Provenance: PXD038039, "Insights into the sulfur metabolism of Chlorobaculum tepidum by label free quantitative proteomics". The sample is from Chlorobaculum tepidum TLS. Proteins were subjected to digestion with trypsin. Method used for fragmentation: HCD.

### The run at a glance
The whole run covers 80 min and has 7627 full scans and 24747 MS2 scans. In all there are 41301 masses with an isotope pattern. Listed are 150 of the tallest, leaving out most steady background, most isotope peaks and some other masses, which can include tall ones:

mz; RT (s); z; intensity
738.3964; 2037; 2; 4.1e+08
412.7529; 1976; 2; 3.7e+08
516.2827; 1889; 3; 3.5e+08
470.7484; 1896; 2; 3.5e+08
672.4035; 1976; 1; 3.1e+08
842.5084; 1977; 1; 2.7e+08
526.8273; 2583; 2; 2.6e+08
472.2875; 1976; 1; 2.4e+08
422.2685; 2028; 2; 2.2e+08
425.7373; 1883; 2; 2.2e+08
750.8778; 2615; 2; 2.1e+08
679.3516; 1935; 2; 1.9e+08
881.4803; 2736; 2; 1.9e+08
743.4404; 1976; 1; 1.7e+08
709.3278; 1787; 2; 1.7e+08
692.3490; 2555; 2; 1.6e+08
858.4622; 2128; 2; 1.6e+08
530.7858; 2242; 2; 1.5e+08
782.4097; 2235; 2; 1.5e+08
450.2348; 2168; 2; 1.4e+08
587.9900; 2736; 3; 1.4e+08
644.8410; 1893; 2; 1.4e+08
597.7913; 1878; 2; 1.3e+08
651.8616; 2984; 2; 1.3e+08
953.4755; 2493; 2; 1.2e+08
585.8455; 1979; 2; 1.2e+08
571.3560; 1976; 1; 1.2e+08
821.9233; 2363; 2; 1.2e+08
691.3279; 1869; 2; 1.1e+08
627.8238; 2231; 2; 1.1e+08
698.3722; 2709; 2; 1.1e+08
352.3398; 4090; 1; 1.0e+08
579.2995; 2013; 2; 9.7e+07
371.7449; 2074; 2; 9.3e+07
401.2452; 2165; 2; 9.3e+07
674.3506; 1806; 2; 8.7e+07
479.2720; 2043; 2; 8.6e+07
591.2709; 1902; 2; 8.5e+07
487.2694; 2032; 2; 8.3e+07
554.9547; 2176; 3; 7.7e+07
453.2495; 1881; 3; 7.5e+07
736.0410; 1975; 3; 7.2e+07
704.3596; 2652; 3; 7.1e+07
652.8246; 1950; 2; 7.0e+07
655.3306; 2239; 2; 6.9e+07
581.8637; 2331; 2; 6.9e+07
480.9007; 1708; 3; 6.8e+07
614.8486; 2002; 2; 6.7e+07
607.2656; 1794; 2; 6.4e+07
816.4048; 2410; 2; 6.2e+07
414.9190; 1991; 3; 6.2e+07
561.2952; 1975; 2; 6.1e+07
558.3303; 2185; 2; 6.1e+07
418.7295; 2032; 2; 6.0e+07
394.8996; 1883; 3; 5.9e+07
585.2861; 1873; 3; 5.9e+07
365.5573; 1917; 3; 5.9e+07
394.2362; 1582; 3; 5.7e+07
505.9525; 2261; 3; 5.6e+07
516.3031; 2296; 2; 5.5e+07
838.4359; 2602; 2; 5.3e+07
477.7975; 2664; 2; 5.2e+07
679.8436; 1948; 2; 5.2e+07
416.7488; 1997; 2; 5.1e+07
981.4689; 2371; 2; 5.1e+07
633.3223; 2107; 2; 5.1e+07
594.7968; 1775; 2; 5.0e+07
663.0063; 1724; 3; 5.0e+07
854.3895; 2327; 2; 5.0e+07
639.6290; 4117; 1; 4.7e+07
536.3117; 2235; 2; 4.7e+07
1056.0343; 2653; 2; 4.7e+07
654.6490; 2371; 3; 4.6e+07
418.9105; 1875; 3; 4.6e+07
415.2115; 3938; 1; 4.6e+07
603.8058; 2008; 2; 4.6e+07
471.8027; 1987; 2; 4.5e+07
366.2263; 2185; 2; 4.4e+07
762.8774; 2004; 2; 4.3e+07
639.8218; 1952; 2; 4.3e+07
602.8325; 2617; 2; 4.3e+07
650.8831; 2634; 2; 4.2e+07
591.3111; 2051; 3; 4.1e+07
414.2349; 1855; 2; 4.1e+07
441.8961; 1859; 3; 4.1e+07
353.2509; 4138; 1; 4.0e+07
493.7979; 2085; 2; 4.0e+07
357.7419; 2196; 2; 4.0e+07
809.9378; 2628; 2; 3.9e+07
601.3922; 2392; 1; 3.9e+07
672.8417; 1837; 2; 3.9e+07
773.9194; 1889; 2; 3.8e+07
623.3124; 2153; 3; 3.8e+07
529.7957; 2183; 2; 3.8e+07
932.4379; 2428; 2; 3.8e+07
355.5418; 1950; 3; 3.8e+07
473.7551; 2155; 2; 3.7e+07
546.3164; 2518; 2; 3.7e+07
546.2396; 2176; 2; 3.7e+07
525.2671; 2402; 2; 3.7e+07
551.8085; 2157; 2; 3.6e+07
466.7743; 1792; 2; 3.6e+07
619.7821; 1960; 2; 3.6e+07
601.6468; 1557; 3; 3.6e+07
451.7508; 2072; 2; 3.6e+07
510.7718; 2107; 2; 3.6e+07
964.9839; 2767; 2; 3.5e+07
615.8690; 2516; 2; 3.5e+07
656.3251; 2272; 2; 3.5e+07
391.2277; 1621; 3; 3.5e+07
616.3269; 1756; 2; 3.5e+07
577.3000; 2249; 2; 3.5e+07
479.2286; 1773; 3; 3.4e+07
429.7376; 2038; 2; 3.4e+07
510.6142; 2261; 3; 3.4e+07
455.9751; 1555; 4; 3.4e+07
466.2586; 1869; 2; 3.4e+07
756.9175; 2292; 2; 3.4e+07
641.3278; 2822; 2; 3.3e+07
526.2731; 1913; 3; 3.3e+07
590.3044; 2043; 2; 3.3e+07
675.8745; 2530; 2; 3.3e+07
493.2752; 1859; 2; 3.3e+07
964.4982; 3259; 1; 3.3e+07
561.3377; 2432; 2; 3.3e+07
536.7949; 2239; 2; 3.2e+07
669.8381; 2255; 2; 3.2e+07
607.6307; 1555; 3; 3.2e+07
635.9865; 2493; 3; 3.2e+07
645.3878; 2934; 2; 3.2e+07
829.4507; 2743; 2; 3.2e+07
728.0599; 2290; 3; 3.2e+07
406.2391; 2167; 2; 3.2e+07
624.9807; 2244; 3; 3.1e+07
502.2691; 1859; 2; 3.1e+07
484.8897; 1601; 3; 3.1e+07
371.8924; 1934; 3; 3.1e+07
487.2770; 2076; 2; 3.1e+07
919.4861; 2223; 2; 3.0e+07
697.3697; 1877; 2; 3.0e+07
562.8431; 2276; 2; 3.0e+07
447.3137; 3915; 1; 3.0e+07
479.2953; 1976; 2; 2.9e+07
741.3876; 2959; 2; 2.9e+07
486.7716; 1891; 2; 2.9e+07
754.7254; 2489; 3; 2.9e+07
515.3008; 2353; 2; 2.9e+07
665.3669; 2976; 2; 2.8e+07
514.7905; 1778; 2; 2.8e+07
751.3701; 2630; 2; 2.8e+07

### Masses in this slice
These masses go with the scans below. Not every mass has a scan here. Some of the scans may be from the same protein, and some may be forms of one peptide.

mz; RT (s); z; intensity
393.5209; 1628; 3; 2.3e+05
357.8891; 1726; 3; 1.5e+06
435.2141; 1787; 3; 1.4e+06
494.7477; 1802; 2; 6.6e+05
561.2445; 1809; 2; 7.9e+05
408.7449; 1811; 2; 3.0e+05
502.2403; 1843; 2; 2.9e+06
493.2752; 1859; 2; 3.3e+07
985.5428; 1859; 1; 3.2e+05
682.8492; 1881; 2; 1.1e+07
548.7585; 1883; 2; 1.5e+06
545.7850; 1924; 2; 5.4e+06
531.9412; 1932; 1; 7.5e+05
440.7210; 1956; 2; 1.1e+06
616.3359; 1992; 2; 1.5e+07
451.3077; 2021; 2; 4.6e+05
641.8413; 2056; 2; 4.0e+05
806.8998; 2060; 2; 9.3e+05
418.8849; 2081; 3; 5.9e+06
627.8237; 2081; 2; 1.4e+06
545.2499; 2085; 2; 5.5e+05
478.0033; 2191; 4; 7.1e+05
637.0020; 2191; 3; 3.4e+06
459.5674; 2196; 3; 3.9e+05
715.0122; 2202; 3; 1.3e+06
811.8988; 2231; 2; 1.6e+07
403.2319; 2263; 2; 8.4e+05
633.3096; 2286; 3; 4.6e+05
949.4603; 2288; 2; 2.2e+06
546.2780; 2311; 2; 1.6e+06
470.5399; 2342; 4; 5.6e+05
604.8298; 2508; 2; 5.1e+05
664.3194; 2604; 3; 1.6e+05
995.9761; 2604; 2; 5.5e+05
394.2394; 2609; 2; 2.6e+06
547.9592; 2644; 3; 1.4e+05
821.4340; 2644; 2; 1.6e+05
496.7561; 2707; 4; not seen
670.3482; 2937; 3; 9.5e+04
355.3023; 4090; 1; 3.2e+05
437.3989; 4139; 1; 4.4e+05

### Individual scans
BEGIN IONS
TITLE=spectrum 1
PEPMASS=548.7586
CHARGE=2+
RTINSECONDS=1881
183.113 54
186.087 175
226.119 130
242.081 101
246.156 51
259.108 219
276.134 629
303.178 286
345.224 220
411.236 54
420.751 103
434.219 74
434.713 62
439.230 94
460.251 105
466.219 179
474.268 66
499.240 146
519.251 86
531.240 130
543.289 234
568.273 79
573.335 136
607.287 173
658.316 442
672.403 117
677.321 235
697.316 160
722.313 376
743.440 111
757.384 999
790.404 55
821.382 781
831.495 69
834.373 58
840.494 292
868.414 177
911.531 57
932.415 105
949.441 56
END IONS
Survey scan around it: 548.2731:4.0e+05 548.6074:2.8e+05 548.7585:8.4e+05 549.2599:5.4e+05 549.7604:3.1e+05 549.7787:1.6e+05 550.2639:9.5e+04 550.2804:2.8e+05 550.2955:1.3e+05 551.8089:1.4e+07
Call: FQVDM(ox)DAVR
Confidence: confident
Close rivals: none
From: Uncharacterized protein (CT0272, Q8KFQ0)
Interpreted peaks:
b2-NH3	259.108
b2	276.134
y3	345.224
y4	460.251
y8-H2O++	466.219
y5-CH4SO	543.289
y5	607.287
y6-CH4SO	658.316
y6	722.313
y7-CH4SO	757.384
y7	821.382
y8-NH3	932.415
y8	949.441

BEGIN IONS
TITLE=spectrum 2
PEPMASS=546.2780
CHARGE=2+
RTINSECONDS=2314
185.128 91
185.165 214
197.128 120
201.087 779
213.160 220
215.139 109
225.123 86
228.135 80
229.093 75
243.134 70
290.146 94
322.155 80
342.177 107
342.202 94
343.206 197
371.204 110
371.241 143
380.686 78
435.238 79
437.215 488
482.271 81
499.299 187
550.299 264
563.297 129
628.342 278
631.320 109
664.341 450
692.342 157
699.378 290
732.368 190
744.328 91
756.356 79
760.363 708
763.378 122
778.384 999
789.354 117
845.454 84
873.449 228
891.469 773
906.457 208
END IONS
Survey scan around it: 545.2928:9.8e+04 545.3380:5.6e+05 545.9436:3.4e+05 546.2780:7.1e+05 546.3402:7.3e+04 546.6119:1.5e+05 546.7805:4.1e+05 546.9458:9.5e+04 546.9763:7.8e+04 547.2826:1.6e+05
Call: AEINNLFDR
Confidence: confident
Close rivals: none
From: TonB-dependent receptor-related protein (CT0935, Q8KDV9)
Interpreted peaks:
b2	201.087
int. EI-CO	215.139
int. EI-H2O	225.123
int. IN	228.135
int. NN	229.093
int. EI	243.134
y2	290.146
int. INN	342.177
y3	437.215
y4	550.299
y5	664.341
y6	778.384
y7	891.469
Probably co-isolated: VDRPYELAEQLM(ox)R/3 at m/z 545.94, with y2 322.155, b3 371.204, y3 435.238, y4 563.297, b5 631.320, y5 692.342, b6 760.363, y6 763.378, b7 873.449

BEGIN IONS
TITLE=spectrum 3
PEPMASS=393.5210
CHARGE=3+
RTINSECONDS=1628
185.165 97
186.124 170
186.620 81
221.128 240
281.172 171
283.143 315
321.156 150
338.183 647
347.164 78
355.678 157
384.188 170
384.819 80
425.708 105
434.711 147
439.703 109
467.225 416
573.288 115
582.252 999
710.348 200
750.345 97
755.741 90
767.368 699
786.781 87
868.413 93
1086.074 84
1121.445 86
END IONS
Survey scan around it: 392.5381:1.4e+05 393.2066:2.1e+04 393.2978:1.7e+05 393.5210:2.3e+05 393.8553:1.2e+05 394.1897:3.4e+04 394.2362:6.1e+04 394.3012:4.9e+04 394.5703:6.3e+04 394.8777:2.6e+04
Call: YFTGKDEYR
Confidence: confident
Close rivals: none
From: TonB-dependent receptor-related protein (CT0935, Q8KDV9)
Interpreted peaks:
int. GK	186.124
a2	283.143
y2-NH3	321.156
y2	338.183
y5-NH3++	347.164
y5++	355.678
y6++	384.188
y7-H2O++	425.708
y7++	434.711
y3	467.225
y4	582.252
y5	710.348
y6-NH3	750.345
y6	767.368
y7	868.413

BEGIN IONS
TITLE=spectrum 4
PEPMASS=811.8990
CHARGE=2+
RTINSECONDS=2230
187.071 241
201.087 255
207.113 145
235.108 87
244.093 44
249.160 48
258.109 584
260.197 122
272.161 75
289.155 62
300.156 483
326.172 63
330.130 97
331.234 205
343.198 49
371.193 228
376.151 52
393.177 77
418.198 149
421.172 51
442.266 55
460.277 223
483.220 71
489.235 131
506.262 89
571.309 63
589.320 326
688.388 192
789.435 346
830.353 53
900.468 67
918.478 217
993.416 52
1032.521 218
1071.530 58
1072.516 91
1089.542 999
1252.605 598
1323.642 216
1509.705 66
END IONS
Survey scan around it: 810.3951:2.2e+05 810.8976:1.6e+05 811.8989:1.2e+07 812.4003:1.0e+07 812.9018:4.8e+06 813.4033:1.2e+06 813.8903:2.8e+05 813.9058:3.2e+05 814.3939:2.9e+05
Call: LGEAYGNETVEEALK
Confidence: confident
Close rivals: none
From: Elongation factor Ts (tsf, Q8KBK7)
Interpreted peaks:
int. GE	187.071
int. EA	201.087
int. AY-CO	207.113
int. AY	235.108
int. NE	244.093
int. GEA	258.109
y2	260.197
a3	272.161
b3	300.156
int. EEA	330.130
y3	331.234
a4	343.198
b4	371.193
int. GEAY	421.172
y4-H2O	442.266
y4	460.277
y5-H2O	571.309
y5	589.320
y6	688.388
y7	789.435
y8-H2O	900.468
y8	918.478
y9	1032.521
y10-H2O	1071.530
y10-NH3	1072.516
y10	1089.542
y11	1252.605
y12	1323.642
y14	1509.705

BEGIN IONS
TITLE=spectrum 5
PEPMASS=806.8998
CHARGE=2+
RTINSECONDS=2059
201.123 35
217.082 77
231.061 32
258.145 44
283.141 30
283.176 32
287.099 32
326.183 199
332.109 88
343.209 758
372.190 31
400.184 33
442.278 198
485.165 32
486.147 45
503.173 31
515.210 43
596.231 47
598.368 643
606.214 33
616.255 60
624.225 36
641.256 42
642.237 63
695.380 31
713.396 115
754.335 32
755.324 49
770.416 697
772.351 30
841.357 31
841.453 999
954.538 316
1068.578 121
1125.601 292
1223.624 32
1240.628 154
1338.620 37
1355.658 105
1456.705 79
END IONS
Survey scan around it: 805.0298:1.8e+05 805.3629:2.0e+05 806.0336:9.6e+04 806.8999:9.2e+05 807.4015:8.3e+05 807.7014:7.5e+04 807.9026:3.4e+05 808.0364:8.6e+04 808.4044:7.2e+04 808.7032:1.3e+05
Call: GVTDDGNLAGDGVVPAR
Confidence: confident
Close rivals: none
From: AB hydrolase-1 domain-containing protein (CT1178.1, Q4W546)
Interpreted peaks:
int. VT	201.123
int. TD	217.082
int. DD	231.061
b3	258.145
int. DGN	287.099
y3-NH3	326.183
int. TDD	332.109
y3	343.209
int. DGNL	400.184
y4	442.278
y6	598.368
b7-H2O	641.256
b7-NH3	642.237
y7-H2O	695.380
y7	713.396
b8-H2O	754.335
b8-NH3	755.324
y8	770.416
b8	772.351
y9	841.453
y10	954.538
y11	1068.578
y12	1125.601
y13	1240.628
y14-NH3	1338.620
y14	1355.658
y15	1456.705

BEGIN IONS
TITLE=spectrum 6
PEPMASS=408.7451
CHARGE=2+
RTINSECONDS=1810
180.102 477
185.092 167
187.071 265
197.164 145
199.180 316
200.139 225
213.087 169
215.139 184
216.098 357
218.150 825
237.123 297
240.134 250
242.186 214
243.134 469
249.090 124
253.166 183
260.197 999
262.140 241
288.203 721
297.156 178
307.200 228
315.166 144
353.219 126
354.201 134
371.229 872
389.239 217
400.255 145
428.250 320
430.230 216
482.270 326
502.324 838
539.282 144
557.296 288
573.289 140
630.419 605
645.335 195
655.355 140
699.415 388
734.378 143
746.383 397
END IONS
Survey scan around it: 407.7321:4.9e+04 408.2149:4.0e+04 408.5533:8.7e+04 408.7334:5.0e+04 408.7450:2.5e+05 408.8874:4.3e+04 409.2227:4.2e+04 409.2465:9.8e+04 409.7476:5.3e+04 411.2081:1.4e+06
Call: GEKLELK
Confidence: probable
Close rivals: none
From: Elongation factor Ts (tsf, Q8KBK7)
Interpreted peaks:
b2	187.071
y2-H2O	242.186
y2	260.197
b3-H2O	297.156
y5-NH3++	307.200
b3	315.166
y3-H2O	371.229
y3	389.239
a4	400.255
b4	428.250
y4	502.324
b5-H2O	539.282
b5	557.296
y5	630.419

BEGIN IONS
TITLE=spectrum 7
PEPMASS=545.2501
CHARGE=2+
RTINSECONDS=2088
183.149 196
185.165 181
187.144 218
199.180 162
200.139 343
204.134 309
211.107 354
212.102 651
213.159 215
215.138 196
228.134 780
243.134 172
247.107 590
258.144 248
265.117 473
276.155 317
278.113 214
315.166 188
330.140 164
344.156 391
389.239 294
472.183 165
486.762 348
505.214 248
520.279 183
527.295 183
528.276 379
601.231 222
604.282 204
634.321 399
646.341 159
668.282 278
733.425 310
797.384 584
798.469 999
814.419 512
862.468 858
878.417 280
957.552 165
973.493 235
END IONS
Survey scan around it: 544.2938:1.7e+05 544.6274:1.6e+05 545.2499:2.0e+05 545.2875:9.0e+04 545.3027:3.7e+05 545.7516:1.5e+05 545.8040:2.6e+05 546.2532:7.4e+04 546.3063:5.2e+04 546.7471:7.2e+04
Call: EYYNMLEK
Confidence: confident
Close rivals: none
From: Uncharacterized protein (CT0828, Q8KE62)
Interpreted peaks:
y2-H2O	258.144
a2	265.117
y2	276.155
y3	389.239
y4	520.279
y5	634.321
y6	797.384

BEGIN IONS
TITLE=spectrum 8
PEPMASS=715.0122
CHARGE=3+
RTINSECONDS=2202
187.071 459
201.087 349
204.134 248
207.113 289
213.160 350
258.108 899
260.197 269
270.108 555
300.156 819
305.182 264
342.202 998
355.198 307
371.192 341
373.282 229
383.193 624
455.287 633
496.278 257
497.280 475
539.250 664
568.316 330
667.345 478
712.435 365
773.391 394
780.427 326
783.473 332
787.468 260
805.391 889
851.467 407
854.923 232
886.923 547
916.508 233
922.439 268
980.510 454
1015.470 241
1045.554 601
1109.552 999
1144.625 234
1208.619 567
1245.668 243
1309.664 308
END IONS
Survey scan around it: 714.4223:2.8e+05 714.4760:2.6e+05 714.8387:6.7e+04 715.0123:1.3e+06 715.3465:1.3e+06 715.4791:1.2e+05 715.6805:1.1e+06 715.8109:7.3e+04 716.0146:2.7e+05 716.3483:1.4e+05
Relative to scan 4, the neutral mass is about 520.23 Da heavier. Recurring here: scan 4's b3 and b4. Shifted by that mass: scan 4's y2 to 780.427 (y7 here), y3 to 851.467 (y8 here), y4 to 980.510 (y9 here), y5 to 1109.552 (y10 here), y6 to 1208.619 (y11 here).
Call: LGEAYGNETVEEALKSM(ox)TGK
Confidence: confident
Close rivals: none
From: Elongation factor Ts (tsf, Q8KBK7)
Interpreted peaks:
int. GE	187.071
int. EA	201.087
y2	204.134
int. GEA	258.108
b3	300.156
y3	305.182
b4	371.192
y5	539.250
y6	667.345
y15-CH4SO++	773.391
y7	780.427
y8-CH4SO	787.468
y15++	805.391
y8	851.467
y16-CH4SO++	854.923
y16++	886.923
y9-CH4SO	916.508
y17++	922.439
y9	980.510
y19++	1015.470
y10-CH4SO	1045.554
y10	1109.552
y11-CH4SO	1144.625
y11	1208.619
y12-CH4SO	1245.668
y12	1309.664

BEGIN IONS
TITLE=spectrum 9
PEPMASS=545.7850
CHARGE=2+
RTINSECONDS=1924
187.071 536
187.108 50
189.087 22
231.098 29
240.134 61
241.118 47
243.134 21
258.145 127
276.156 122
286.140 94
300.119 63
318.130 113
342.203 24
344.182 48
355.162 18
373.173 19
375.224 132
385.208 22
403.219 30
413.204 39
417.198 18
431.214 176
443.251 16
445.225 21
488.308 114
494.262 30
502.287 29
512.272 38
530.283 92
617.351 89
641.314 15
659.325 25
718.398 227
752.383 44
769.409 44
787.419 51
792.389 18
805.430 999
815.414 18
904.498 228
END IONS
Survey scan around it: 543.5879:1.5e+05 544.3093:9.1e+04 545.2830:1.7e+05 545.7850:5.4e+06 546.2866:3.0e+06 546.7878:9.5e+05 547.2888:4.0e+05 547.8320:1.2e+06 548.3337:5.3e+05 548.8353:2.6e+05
Call: DAVSTELVEK
Confidence: confident
Close rivals: none
From: Elongation factor Ts (tsf, Q8KBK7)
Interpreted peaks:
b2	187.071
int. VS	187.108
int. ST	189.087
int. TE	231.098
int. EL	243.134
a3	258.145
y2	276.156
b3	286.140
int. STE-H2O	300.119
int. STE	318.130
int. ELV	342.203
int. TEL	344.182
b4-H2O	355.162
b4	373.173
y3	375.224
y7++	403.219
int. VSTE	417.198
int. STEL	431.214
int. TELV	443.251
y4	488.308
y5	617.351
y6	718.398
y7-H2O	787.419
y7	805.430
b8	815.414
y8	904.498

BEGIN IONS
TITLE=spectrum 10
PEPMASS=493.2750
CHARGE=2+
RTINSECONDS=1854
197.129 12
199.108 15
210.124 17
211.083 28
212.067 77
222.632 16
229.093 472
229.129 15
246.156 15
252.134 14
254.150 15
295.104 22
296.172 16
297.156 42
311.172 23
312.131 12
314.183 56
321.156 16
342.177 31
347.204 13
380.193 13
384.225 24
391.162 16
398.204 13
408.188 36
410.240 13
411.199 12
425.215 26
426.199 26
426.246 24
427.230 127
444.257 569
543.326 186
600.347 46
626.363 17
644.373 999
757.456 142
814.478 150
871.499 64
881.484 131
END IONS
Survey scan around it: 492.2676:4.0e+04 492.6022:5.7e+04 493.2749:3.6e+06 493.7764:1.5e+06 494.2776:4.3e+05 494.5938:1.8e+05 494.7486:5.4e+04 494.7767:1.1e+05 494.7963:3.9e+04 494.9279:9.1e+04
Call: NGGITVPTAR
Confidence: confident
Close rivals: none
From: Uncharacterized protein (CT0828, Q8KE62)
Interpreted peaks:
int. VP	197.129
int. PT	199.108
b3-H2O	211.083
b3-NH3	212.067
b3	229.093
y2-NH3	229.129
y2	246.156
a4	314.183
b4	342.177
y3	347.204
b5-H2O	425.215
b5-NH3	426.199
y4-H2O	426.246
y4-NH3	427.230
y4	444.257
y5	543.326
y6-H2O	626.363
y6	644.373
y7	757.456
y8	814.478
y9	871.499

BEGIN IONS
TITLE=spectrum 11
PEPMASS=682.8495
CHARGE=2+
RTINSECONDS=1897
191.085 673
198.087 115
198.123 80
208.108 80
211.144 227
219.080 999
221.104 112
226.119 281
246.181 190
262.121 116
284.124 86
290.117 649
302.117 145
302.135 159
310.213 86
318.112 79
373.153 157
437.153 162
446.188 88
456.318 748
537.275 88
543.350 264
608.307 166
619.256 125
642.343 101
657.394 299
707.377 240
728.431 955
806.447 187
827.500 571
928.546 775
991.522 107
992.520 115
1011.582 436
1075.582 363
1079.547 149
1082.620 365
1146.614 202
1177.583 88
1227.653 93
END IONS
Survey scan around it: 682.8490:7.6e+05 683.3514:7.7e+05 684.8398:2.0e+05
Call: M(ox)AAM(ox)TVANSPLVK
Confidence: confident
Close rivals: none
From: Arginine biosynthesis bifunctional protein ArgJ (argJ, P59611)
Interpreted peaks:
a2	191.085
int. PL	211.144
b2	219.080
b3-CH4SO	226.119
y2	246.181
a3	262.121
b3	290.117
int. PLV	310.213
b4-CH4SO	373.153
b4	437.153
y4	456.318
y5	543.350
b6-H2O	619.256
y6	657.394
y7	728.431
y8	827.500
y9	928.546
y10-CH4SO	1011.582
y10	1075.582
y11-CH4SO	1082.620
y11	1146.614

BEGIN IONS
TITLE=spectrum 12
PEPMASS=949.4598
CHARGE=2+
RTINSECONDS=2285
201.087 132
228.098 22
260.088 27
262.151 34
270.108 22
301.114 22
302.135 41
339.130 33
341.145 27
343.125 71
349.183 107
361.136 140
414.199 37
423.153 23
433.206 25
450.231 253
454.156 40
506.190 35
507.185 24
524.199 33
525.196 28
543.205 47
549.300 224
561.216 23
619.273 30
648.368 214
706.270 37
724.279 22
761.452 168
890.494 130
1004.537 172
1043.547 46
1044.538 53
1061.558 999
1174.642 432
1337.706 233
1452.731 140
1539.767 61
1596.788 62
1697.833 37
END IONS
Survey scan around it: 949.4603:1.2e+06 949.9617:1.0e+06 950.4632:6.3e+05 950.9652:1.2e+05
Call: AETGSDYLGNEIVVTSSR
Confidence: confident
Close rivals: none
From: TonB-dependent receptor-related protein (CT0935, Q8KDV9)
Interpreted peaks:
b2	201.087
int. GSD	260.088
y2	262.151
int. GNE	301.114
b3	302.135
b4-H2O	341.145
y3	349.183
int. TGSD	361.136
int. LGNE	414.199
int. GSDY	423.153
y4-NH3	433.206
y4	450.231
b6-H2O	543.205
y5	549.300
b6	561.216
y6	648.368
b7-H2O	706.270
b7	724.279
y7	761.452
y8	890.494
y9	1004.537
y10-H2O	1043.547
y10-NH3	1044.538
y10	1061.558
y11	1174.642
y12	1337.706
y13	1452.731
y14	1539.767
y15	1596.788
y16	1697.833

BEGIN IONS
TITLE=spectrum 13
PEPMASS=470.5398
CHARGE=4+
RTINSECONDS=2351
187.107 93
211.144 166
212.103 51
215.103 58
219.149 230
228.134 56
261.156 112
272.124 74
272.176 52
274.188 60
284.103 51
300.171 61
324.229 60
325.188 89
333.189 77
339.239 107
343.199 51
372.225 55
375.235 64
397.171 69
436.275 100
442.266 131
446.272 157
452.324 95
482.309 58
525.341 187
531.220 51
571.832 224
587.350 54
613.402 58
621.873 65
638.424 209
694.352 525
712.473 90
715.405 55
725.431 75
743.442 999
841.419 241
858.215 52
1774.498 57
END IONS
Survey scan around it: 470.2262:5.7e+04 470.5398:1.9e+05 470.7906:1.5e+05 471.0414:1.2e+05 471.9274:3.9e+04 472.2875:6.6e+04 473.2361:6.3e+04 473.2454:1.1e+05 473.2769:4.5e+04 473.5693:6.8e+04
Call: unidentified
Seems to contain ions of: SVKPLIVNGVKPSIATVR/4 at m/z 470.29, with b2 187.107, y2 274.188, y3 375.235, y4 446.272, b5 525.341, b6 638.424, y7 743.442

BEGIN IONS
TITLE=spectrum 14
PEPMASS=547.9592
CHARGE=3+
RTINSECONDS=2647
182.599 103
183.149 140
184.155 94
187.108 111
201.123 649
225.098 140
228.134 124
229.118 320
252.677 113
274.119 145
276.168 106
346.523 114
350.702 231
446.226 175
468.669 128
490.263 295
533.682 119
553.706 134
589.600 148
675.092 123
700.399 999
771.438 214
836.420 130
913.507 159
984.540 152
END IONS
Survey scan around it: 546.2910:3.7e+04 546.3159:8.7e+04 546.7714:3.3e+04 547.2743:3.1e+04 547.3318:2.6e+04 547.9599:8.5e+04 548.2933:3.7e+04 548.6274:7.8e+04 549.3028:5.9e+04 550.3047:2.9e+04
Call: DLAMQVAAAAPIEVSR
Confidence: probable
Close rivals: none
From: Elongation factor Ts (tsf, Q8KBK7)
Interpreted peaks:
int. VS	187.108
a2	201.123
int. QV	228.134
b2	229.118
y6++	350.702
y4	490.263
y6	700.399
y7	771.438
y9	913.507
y10	984.540

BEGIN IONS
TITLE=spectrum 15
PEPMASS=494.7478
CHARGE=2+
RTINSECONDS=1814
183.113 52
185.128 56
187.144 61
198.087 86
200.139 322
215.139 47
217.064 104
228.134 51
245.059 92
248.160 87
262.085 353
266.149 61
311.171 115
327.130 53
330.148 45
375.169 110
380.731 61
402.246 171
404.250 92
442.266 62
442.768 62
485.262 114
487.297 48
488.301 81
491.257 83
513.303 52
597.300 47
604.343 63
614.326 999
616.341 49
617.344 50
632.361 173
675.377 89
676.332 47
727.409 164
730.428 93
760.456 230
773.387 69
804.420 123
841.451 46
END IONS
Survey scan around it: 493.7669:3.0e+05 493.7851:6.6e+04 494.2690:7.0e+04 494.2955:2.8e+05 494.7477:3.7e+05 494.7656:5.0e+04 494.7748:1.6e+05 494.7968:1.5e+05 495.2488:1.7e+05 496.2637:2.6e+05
Call: M(ox)NIPDNLR
Confidence: confident
Close rivals: none
From: Glycine cleavage system H protein (gcvH, Q8KC04)
Interpreted peaks:
b2-CH4SO	198.087
int. NI-CO	200.139
int. NI	228.134
b2-NH3	245.059
b2	262.085
b3-CH4SO	311.171
int. PDN	327.130
b3	375.169
y3	402.246
y5-NH3	597.300
y5	614.326
y6	727.409
y7	841.451
Probably co-isolated: AIEAIASTGR/2 at m/z 494.77, with b2 185.128, y5 491.257, y6 604.343, y7 675.377, y8 804.420

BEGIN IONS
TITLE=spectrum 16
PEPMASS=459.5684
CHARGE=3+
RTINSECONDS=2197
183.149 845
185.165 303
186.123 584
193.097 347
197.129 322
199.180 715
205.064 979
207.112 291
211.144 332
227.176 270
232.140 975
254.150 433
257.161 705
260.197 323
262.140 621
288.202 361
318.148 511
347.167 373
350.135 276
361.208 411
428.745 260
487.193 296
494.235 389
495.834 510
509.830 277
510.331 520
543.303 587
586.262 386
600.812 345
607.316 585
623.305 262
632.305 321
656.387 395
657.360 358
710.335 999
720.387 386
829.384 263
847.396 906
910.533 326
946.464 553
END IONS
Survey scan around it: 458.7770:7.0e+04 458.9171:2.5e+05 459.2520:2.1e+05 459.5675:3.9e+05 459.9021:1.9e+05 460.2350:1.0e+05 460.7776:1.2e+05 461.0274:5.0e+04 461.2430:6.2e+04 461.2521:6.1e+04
Call: IGM(ox)IVHSFDVDK
Confidence: confident
Close rivals: none
From: TonB-dependent receptor-related protein (CT0935, Q8KDV9)
Interpreted peaks:
b3-CH4SO	254.150
y2	262.140
b3	318.148
int. SFD	350.135
y3	361.208
int. HSFD	487.193
y5	623.305
y11++	632.305
y6	710.335
y7-H2O	829.384
y7	847.396
y8	946.464

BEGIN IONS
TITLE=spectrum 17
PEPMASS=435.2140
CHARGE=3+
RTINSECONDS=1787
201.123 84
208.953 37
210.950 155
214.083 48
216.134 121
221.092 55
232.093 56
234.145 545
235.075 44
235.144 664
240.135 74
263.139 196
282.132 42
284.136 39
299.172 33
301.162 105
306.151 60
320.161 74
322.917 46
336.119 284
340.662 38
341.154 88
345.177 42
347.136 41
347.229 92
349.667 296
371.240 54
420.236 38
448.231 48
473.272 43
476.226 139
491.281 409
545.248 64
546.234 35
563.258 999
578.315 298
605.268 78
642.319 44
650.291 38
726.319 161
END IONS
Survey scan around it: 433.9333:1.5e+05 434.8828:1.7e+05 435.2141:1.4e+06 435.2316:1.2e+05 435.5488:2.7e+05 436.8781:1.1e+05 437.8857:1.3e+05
Call: SGRFDYSGSISK
Confidence: confident
Close rivals: none
From: TonB-dependent receptor-related protein (CT0935, Q8KDV9)
Interpreted peaks:
int. SI	201.123
int. SGS-H2O	214.083
y2-H2O	216.134
int. SGS	232.093
y2	234.145
b5++	282.132
b3-NH3	284.136
b3	301.162
int. SGSI	345.177
y3	347.229
a4	420.236
b4	448.231
y5-H2O	473.272
int. GRFD	476.226
y5	491.281
b5-H2O	545.248
b5-NH3	546.234
b5	563.258
y6	578.315
b6	726.319

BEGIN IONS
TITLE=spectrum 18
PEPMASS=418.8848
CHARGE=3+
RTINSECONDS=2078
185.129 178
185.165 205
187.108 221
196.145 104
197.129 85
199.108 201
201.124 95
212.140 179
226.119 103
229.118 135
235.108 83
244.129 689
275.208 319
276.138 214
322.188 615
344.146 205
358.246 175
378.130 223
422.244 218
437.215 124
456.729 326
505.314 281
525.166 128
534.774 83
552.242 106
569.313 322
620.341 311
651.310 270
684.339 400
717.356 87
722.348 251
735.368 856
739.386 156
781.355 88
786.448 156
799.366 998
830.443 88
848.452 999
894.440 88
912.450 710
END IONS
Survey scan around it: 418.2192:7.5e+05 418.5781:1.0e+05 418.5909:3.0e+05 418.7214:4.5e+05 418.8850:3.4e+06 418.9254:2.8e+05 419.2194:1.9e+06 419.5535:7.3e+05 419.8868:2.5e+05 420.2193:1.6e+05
Call: VSGVLDDFM(ox)KK
Confidence: confident
Close rivals: none
From: Elongation factor Ts (tsf, Q8KBK7)
Interpreted peaks:
b2	187.108
int. LD-CO	201.124
b3-H2O	226.119
int. LD	229.118
b3	244.129
y2	275.208
int. M(ox)K	276.138
int. LDD	344.146
y3-CH4SO	358.246
int. DDF	378.130
y3	422.244
y7++	456.729
y4-CH4SO	505.314
int. DDFM(ox)	525.166
y9++	534.774
y4	569.313
y5-CH4SO	620.341
y5	684.339
y6-CH4SO	735.368
y6-H2O	781.355
y6	799.366
y7-CH4SO	848.452
y7-H2O	894.440
y7	912.450

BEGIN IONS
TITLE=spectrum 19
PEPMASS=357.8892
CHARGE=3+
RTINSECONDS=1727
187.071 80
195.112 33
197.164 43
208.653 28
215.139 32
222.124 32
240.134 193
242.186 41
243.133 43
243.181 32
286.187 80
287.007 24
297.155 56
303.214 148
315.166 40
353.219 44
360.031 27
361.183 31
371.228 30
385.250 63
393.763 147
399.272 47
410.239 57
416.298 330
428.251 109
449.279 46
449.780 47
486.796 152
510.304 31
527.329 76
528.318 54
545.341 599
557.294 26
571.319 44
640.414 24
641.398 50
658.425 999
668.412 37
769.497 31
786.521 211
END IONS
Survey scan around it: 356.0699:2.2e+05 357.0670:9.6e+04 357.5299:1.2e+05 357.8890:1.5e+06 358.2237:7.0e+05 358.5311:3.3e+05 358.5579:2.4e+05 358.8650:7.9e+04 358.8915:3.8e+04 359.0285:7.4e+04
Call: VGEKLELKR
Confidence: confident
Close rivals: none
From: Elongation factor Ts (tsf, Q8KBK7)
Interpreted peaks:
int. GE	187.071
y3++	208.653
int. LE-CO	215.139
int. KL	242.186
int. LE	243.133
y2-NH3	286.187
int. GEK-H2O	297.155
y2	303.214
int. GEK	315.166
int. EKL-H2O	353.219
int. EKL	371.228
y6-NH3++	385.250
y6++	393.763
y3-NH3	399.272
y3	416.298
int. GEKL	428.251
b8++	449.279
b8++ M+1	449.780
y8++	486.796
y4-H2O	527.329
y4-NH3	528.318
y4	545.341
y5-H2O	640.414
y5-NH3	641.398
y5	658.425
y6-NH3	769.497
y6	786.521

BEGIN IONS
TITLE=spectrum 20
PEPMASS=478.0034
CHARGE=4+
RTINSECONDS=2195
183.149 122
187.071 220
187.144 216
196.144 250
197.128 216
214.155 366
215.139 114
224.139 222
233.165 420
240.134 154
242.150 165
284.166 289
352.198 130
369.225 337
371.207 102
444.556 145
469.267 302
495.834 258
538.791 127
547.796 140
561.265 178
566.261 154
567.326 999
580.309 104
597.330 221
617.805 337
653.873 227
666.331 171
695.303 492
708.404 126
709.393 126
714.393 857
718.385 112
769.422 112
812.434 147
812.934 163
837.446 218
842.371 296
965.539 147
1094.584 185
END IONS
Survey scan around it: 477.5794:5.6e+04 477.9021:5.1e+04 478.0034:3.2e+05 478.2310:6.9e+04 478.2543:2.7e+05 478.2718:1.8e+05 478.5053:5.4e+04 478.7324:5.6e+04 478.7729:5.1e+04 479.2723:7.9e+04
Against scan 9, this peptide measures about 818.43 Da heavier. The peaks in common include scan 9's b2. Moved by the same mass, divided by the ion's charge: scan 9's y2 to 1094.584 (y8 here), y7++ to 812.434 (y13++ here).
Call: DAVSTELVEKEKEIYR
Confidence: confident
Close rivals: none
From: Elongation factor Ts (tsf, Q8KBK7)
Interpreted peaks:
b2	187.071
y8-H2O++	538.791
y8++	547.796
y4	580.309
y9++	597.330
y10++	653.873
y5	708.404
y11-H2O++	709.393
y13++	812.434
y13++ M+1	812.934
y6	837.446
y7	965.539
y8	1094.584

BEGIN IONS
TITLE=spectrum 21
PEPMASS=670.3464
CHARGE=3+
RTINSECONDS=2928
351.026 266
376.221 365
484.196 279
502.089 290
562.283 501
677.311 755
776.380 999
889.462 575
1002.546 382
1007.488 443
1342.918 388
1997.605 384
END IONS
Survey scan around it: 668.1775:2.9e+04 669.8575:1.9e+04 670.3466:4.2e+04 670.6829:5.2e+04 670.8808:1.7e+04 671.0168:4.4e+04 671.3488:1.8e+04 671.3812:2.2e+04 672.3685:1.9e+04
Call: SVM(ox)TM(ox)LAQLIIVDGEGATK
Confidence: probable
Close rivals: none
From: Arginine biosynthesis bifunctional protein ArgJ (argJ, P59611)
Interpreted peaks:
y4	376.221
y6	562.283
y7	677.311
y8	776.380
y9	889.462
y10	1002.546
b9	1007.488

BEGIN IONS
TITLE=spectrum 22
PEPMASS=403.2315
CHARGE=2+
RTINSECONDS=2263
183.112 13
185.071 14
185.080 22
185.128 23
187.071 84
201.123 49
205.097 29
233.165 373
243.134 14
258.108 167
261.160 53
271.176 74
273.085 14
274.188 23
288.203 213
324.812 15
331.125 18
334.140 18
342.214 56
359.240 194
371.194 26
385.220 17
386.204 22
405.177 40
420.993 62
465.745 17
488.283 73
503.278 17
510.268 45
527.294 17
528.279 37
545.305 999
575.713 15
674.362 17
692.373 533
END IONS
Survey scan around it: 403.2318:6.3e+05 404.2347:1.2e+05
Call: LFGEALR
Confidence: confident
Close rivals: none
From: Arginine biosynthesis bifunctional protein ArgJ (argJ, P59611)
Interpreted peaks:
int. AL	185.128
int. GE	187.071
int. FG	205.097
a2	233.165
int. GEA	258.108
b2	261.160
y2-NH3	271.176
y2	288.203
int. FGE	334.140
y3-NH3	342.214
y3	359.240
int. GEAL	371.194
int. FGEA	405.177
y4	488.283
y5-H2O	527.294
y5-NH3	528.279
y5	545.305
y6-H2O	674.362
y6	692.373

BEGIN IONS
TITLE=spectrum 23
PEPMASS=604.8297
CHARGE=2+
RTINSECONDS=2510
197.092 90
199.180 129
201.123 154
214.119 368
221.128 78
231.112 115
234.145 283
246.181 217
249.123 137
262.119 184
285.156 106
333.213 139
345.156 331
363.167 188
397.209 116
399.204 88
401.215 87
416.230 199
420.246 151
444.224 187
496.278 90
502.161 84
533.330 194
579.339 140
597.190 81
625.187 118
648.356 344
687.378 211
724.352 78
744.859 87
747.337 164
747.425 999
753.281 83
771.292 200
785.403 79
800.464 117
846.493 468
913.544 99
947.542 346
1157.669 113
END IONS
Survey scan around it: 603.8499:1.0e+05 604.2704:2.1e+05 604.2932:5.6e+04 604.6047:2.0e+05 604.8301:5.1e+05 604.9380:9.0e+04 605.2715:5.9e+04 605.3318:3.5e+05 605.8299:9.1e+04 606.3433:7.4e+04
Call: GGFTVVDLSVSK
Confidence: confident
Close rivals: none
From: TonB-dependent receptor-related protein (CT0935, Q8KDV9)
Interpreted peaks:
int. TV	201.123
int. FT-CO	221.128
int. FT-H2O	231.112
y2	234.145
int. FT	249.123
b3	262.119
y3	333.213
b4-H2O	345.156
b4	363.167
y4	420.246
b5-H2O	444.224
y5	533.330
y6	648.356
y7	747.425
y8	846.493
y9	947.542
Probably co-isolated: LLQGDEPFLLSAKPER/3 at m/z 605.00, with y3 401.215, y6 687.378, y7 800.464, y8 913.544, y10 1157.669

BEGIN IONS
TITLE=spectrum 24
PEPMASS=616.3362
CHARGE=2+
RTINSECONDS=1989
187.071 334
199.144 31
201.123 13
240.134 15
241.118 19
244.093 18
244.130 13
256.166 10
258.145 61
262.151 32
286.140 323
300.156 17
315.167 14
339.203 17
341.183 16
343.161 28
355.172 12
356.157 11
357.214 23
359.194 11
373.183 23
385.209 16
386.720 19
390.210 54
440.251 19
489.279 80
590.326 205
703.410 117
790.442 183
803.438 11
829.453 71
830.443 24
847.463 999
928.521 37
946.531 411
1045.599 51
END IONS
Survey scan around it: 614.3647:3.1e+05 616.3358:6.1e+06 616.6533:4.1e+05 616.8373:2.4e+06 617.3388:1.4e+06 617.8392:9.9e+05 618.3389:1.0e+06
Call: GEVVGSLTVQSR
Confidence: confident
Close rivals: none
From: Uncharacterized protein (CT0828, Q8KE62)
Interpreted peaks:
b2	187.071
int. VV	199.144
int. SL	201.123
int. VGS	244.130
int. VVG	256.166
a3	258.145
y2	262.151
b3	286.140
int. VQS	315.167
a4	357.214
int. GSLT	359.194
y3-NH3	373.183
b4	385.209
y7-H2O++	386.720
y3	390.210
y4	489.279
y5	590.326
y6	703.410
y7	790.442
y8-H2O	829.453
y8-NH3	830.443
y8	847.463
y9-H2O	928.521
y9	946.531
y10	1045.599

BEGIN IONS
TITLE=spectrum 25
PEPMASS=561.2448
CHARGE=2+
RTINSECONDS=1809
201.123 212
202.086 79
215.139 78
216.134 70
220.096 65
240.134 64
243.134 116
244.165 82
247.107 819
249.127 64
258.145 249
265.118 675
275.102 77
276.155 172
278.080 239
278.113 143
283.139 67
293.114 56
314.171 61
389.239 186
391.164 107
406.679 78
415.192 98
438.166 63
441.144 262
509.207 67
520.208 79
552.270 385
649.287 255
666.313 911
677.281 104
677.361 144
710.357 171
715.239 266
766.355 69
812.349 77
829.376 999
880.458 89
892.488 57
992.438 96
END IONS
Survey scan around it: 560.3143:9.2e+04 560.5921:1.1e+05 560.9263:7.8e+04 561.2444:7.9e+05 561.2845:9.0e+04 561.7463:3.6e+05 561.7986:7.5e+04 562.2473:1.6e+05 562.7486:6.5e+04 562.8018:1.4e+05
Relative to scan 7, this peptide measures about 31.99 Da heavier. Shared peaks include scan 7's y2 and y3. Moved by the same mass: scan 7's y4 to 552.270, y5 to 666.313, y6 to 829.376.
Call: EYYNM(diox)LEK
Confidence: probable
Close rivals: none
From: Uncharacterized protein (CT0828, Q8KE62)
Interpreted peaks:
int. LE-CO	215.139
int. LE	243.134
y2-H2O	258.145
a2	265.118
b2-H2O	275.102
y2	276.155
int. NM(diox)	278.080
int. YN	278.113
b2	293.114
y3	389.239
int. NM(diox)L	391.164
y6-NH3++	406.679
y6++	415.192
b3-H2O	438.166
int. YNM(diox)	441.144
int. NM(diox)LE	520.208
y4	552.270
y5-NH3	649.287
y5	666.313
b5-H2O	715.239
y6-NH3	812.349
y6	829.376
y7	992.438

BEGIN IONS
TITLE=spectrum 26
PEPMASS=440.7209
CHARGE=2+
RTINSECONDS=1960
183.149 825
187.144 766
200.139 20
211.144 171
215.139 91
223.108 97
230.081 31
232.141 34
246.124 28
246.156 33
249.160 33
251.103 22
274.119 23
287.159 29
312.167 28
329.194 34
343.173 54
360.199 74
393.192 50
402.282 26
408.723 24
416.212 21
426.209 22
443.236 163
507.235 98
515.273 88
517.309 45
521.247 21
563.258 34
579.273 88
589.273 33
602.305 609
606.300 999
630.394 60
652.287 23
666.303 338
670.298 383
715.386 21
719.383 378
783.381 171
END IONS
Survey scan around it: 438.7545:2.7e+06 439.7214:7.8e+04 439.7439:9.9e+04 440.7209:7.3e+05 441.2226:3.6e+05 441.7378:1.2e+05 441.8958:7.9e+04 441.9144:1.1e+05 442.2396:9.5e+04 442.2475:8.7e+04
Call: TLSWM(ox)AR
Confidence: confident
Close rivals: none
From: TonB-dependent receptor-related protein (CT0935, Q8KDV9)
Interpreted peaks:
a2	187.144
b2	215.139
y2	246.156
y3-CH4SO	329.194
y3	393.192
p-CH4SO++	408.723
y4-CH4SO	515.273
y4	579.273
y5-CH4SO	602.305
y5	666.303
y6-CH4SO	715.386

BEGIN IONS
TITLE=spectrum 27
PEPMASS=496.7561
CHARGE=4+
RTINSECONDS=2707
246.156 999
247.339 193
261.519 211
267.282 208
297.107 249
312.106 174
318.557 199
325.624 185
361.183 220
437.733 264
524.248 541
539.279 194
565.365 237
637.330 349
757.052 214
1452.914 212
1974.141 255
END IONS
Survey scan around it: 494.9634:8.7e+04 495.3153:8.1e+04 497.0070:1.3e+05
Call: KDKAEEVDFATLLYDAR
Confidence: probable
Close rivals: none
From: Uncharacterized protein (CT0828, Q8KE62)
Interpreted peaks:
y2	246.156
y3	361.183
y4	524.248
y5	637.330

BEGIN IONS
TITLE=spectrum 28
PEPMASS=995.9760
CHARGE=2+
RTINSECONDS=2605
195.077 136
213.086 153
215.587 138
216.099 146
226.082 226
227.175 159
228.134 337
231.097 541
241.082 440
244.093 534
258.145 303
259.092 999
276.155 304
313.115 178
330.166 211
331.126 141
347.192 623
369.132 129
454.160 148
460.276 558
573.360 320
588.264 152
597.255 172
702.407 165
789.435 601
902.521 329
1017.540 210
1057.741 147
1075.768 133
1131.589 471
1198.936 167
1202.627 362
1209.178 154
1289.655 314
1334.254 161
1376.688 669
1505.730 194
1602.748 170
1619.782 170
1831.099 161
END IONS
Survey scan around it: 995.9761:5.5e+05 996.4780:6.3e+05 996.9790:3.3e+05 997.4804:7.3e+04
Call: EEINESSANDLSELLAEK
Confidence: confident
Close rivals: none
From: TonB-dependent receptor-related protein (CT0935, Q8KDV9)
Interpreted peaks:
int. NE-CO	216.099
int. NE-H2O	226.082
int. LL	227.175
int. IN	228.134
a2	231.097
b2-H2O	241.082
int. NE	244.093
y2-H2O	258.145
b2	259.092
y2	276.155
int. NES-H2O	313.115
y3-NH3	330.166
int. NES	331.126
y3	347.192
y4	460.276
y5	573.360
b5-H2O	597.255
y6	702.407
y7	789.435
y8	902.521
y9	1017.540
y10	1131.589
y11	1202.627
y12	1289.655
y13	1376.688
y14	1505.730
y15-NH3	1602.748
y15	1619.782

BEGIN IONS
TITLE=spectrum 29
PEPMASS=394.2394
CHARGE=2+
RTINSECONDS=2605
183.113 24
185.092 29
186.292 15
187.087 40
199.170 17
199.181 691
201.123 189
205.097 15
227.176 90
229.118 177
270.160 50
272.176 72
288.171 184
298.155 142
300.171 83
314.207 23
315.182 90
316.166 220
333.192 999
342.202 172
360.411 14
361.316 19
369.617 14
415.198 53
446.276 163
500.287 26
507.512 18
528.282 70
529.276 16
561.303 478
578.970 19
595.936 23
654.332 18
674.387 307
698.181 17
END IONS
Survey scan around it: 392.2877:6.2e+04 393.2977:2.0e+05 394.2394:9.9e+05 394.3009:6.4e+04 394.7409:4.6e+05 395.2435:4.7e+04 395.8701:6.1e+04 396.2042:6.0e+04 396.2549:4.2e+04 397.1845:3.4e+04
Call: unassigned

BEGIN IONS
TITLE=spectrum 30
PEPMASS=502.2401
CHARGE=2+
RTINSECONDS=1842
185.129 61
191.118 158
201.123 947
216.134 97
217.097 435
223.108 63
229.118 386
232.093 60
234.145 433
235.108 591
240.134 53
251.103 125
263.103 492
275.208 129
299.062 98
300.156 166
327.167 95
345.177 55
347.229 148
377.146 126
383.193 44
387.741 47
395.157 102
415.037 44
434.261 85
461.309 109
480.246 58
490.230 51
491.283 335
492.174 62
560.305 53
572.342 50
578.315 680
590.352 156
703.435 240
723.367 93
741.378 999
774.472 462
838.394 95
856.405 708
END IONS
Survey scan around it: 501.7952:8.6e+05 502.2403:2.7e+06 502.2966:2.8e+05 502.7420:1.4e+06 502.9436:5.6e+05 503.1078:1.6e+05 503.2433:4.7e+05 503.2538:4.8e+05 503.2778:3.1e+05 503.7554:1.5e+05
Compared with scan 17, the neutral mass is about 300.15 Da lighter. Shared peaks include that scan's y2, y3, y5 and y6. Moved by the same mass: scan 17's b5 to 263.103 (b2 here).
Call: FDYSGSISK
Confidence: confident
Close rivals: none
From: TonB-dependent receptor-related protein (CT0935, Q8KDV9)
Interpreted peaks:
int. SI	201.123
y2-H2O	216.134
int. YS-CO	223.108
int. SGS	232.093
y2	234.145
a2	235.108
int. YS	251.103
b2	263.103
int. SGSI	345.177
y3	347.229
int. YSGS	395.157
y4	434.261
y5	491.283
y6-H2O	560.305
y6	578.315
y7-H2O	723.367
y7	741.378
y8-H2O	838.394
y8	856.405
Probably co-isolated: DLALESVKK/2 at m/z 501.80, with b2 229.118, y2 275.208, b3 300.156, y4 461.309, y5 590.352, y6 703.435, y7 774.472

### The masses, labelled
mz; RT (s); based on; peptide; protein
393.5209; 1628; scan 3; YFTGKDEYR; TonB-dependent receptor-related protein (Q8KDV9)
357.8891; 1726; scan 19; VGEKLELKR; tsf
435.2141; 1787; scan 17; SGRFDYSGSISK; TonB-dependent receptor-related protein (Q8KDV9)
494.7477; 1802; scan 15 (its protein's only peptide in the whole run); M(ox)NIPDNLR; gcvH (rests on one peptide)
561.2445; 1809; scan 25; EYYNM(diox)LEK; Uncharacterized protein (Q8KE62)
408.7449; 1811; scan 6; GEKLELK; tsf
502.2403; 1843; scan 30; FDYSGSISK; TonB-dependent receptor-related protein (Q8KDV9)
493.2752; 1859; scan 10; NGGITVPTAR; Uncharacterized protein (Q8KE62)
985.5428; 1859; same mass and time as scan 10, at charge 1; NGGITVPTAR; Uncharacterized protein (Q8KE62)
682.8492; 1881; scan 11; M(ox)AAM(ox)TVANSPLVK; argJ
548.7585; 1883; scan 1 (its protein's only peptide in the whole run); FQVDM(ox)DAVR; Uncharacterized protein (Q8KFQ0) (rests on one peptide)
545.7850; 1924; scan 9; DAVSTELVEK; tsf
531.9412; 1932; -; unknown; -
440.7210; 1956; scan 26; TLSWM(ox)AR; TonB-dependent receptor-related protein (Q8KDV9)
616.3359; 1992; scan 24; GEVVGSLTVQSR; Uncharacterized protein (Q8KE62)
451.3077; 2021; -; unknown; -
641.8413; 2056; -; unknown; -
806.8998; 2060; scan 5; GVTDDGNLAGDGVVPAR; AB hydrolase-1 domain-containing protein (Q4W546)
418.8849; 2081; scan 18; VSGVLDDFM(ox)KK; tsf
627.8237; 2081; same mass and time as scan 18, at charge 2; VSGVLDDFM(ox)KK; tsf
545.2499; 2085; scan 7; EYYNMLEK; Uncharacterized protein (Q8KE62)
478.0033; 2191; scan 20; DAVSTELVEKEKEIYR; tsf
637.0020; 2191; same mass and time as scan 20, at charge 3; DAVSTELVEKEKEIYR; tsf
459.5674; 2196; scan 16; IGM(ox)IVHSFDVDK; TonB-dependent receptor-related protein (Q8KDV9)
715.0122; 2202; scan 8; LGEAYGNETVEEALKSM(ox)TGK; tsf
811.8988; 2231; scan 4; LGEAYGNETVEEALK; tsf
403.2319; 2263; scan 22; LFGEALR; argJ
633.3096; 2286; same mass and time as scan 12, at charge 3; AETGSDYLGNEIVVTSSR; TonB-dependent receptor-related protein (Q8KDV9)
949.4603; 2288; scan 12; AETGSDYLGNEIVVTSSR; TonB-dependent receptor-related protein (Q8KDV9)
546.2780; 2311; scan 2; AEINNLFDR; TonB-dependent receptor-related protein (Q8KDV9)
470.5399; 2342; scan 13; unknown; -
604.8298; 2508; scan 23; GGFTVVDLSVSK; TonB-dependent receptor-related protein (Q8KDV9)
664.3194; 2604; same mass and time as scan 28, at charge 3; EEINESSANDLSELLAEK; TonB-dependent receptor-related protein (Q8KDV9)
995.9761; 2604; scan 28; EEINESSANDLSELLAEK; TonB-dependent receptor-related protein (Q8KDV9)
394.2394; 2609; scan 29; unknown; -
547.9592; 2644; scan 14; DLAMQVAAAAPIEVSR; tsf
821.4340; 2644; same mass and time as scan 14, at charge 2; DLAMQVAAAAPIEVSR; tsf
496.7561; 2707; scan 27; KDKAEEVDFATLLYDAR; Uncharacterized protein (Q8KE62)
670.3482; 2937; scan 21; SVM(ox)TM(ox)LAQLIIVDGEGATK; argJ
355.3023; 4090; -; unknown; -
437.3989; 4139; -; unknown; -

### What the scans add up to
- Scans 2, 3, 12, 16, 17, 23, 26, 28 and 30: 9 peptides of TonB-dependent receptor-related protein (CT0935, Q8KDV9). These scans cover residues 48-65, 83-100, 213-224, 263-274, 309-324, 615-626 and 644-652 of its 675 residues.
- Scans 4, 6, 8, 9, 14, 18, 19 and 20: 8 peptides of Elongation factor Ts (tsf, Q8KBK7). These scans cover residues 118-146, 187-218 and 261-271 of its 288 residues.
- Scans 7, 10, 24, 25 and 27: 4 peptides of Uncharacterized protein (CT0828, Q8KE62). These scans cover residues 184-212, 275-284 and 305-312 of its 337 residues.
- Scans 11, 21 and 22: 3 peptides of Arginine biosynthesis bifunctional protein ArgJ (argJ, P59611). These scans cover residues 256-281 and 298-310 of its 404 residues.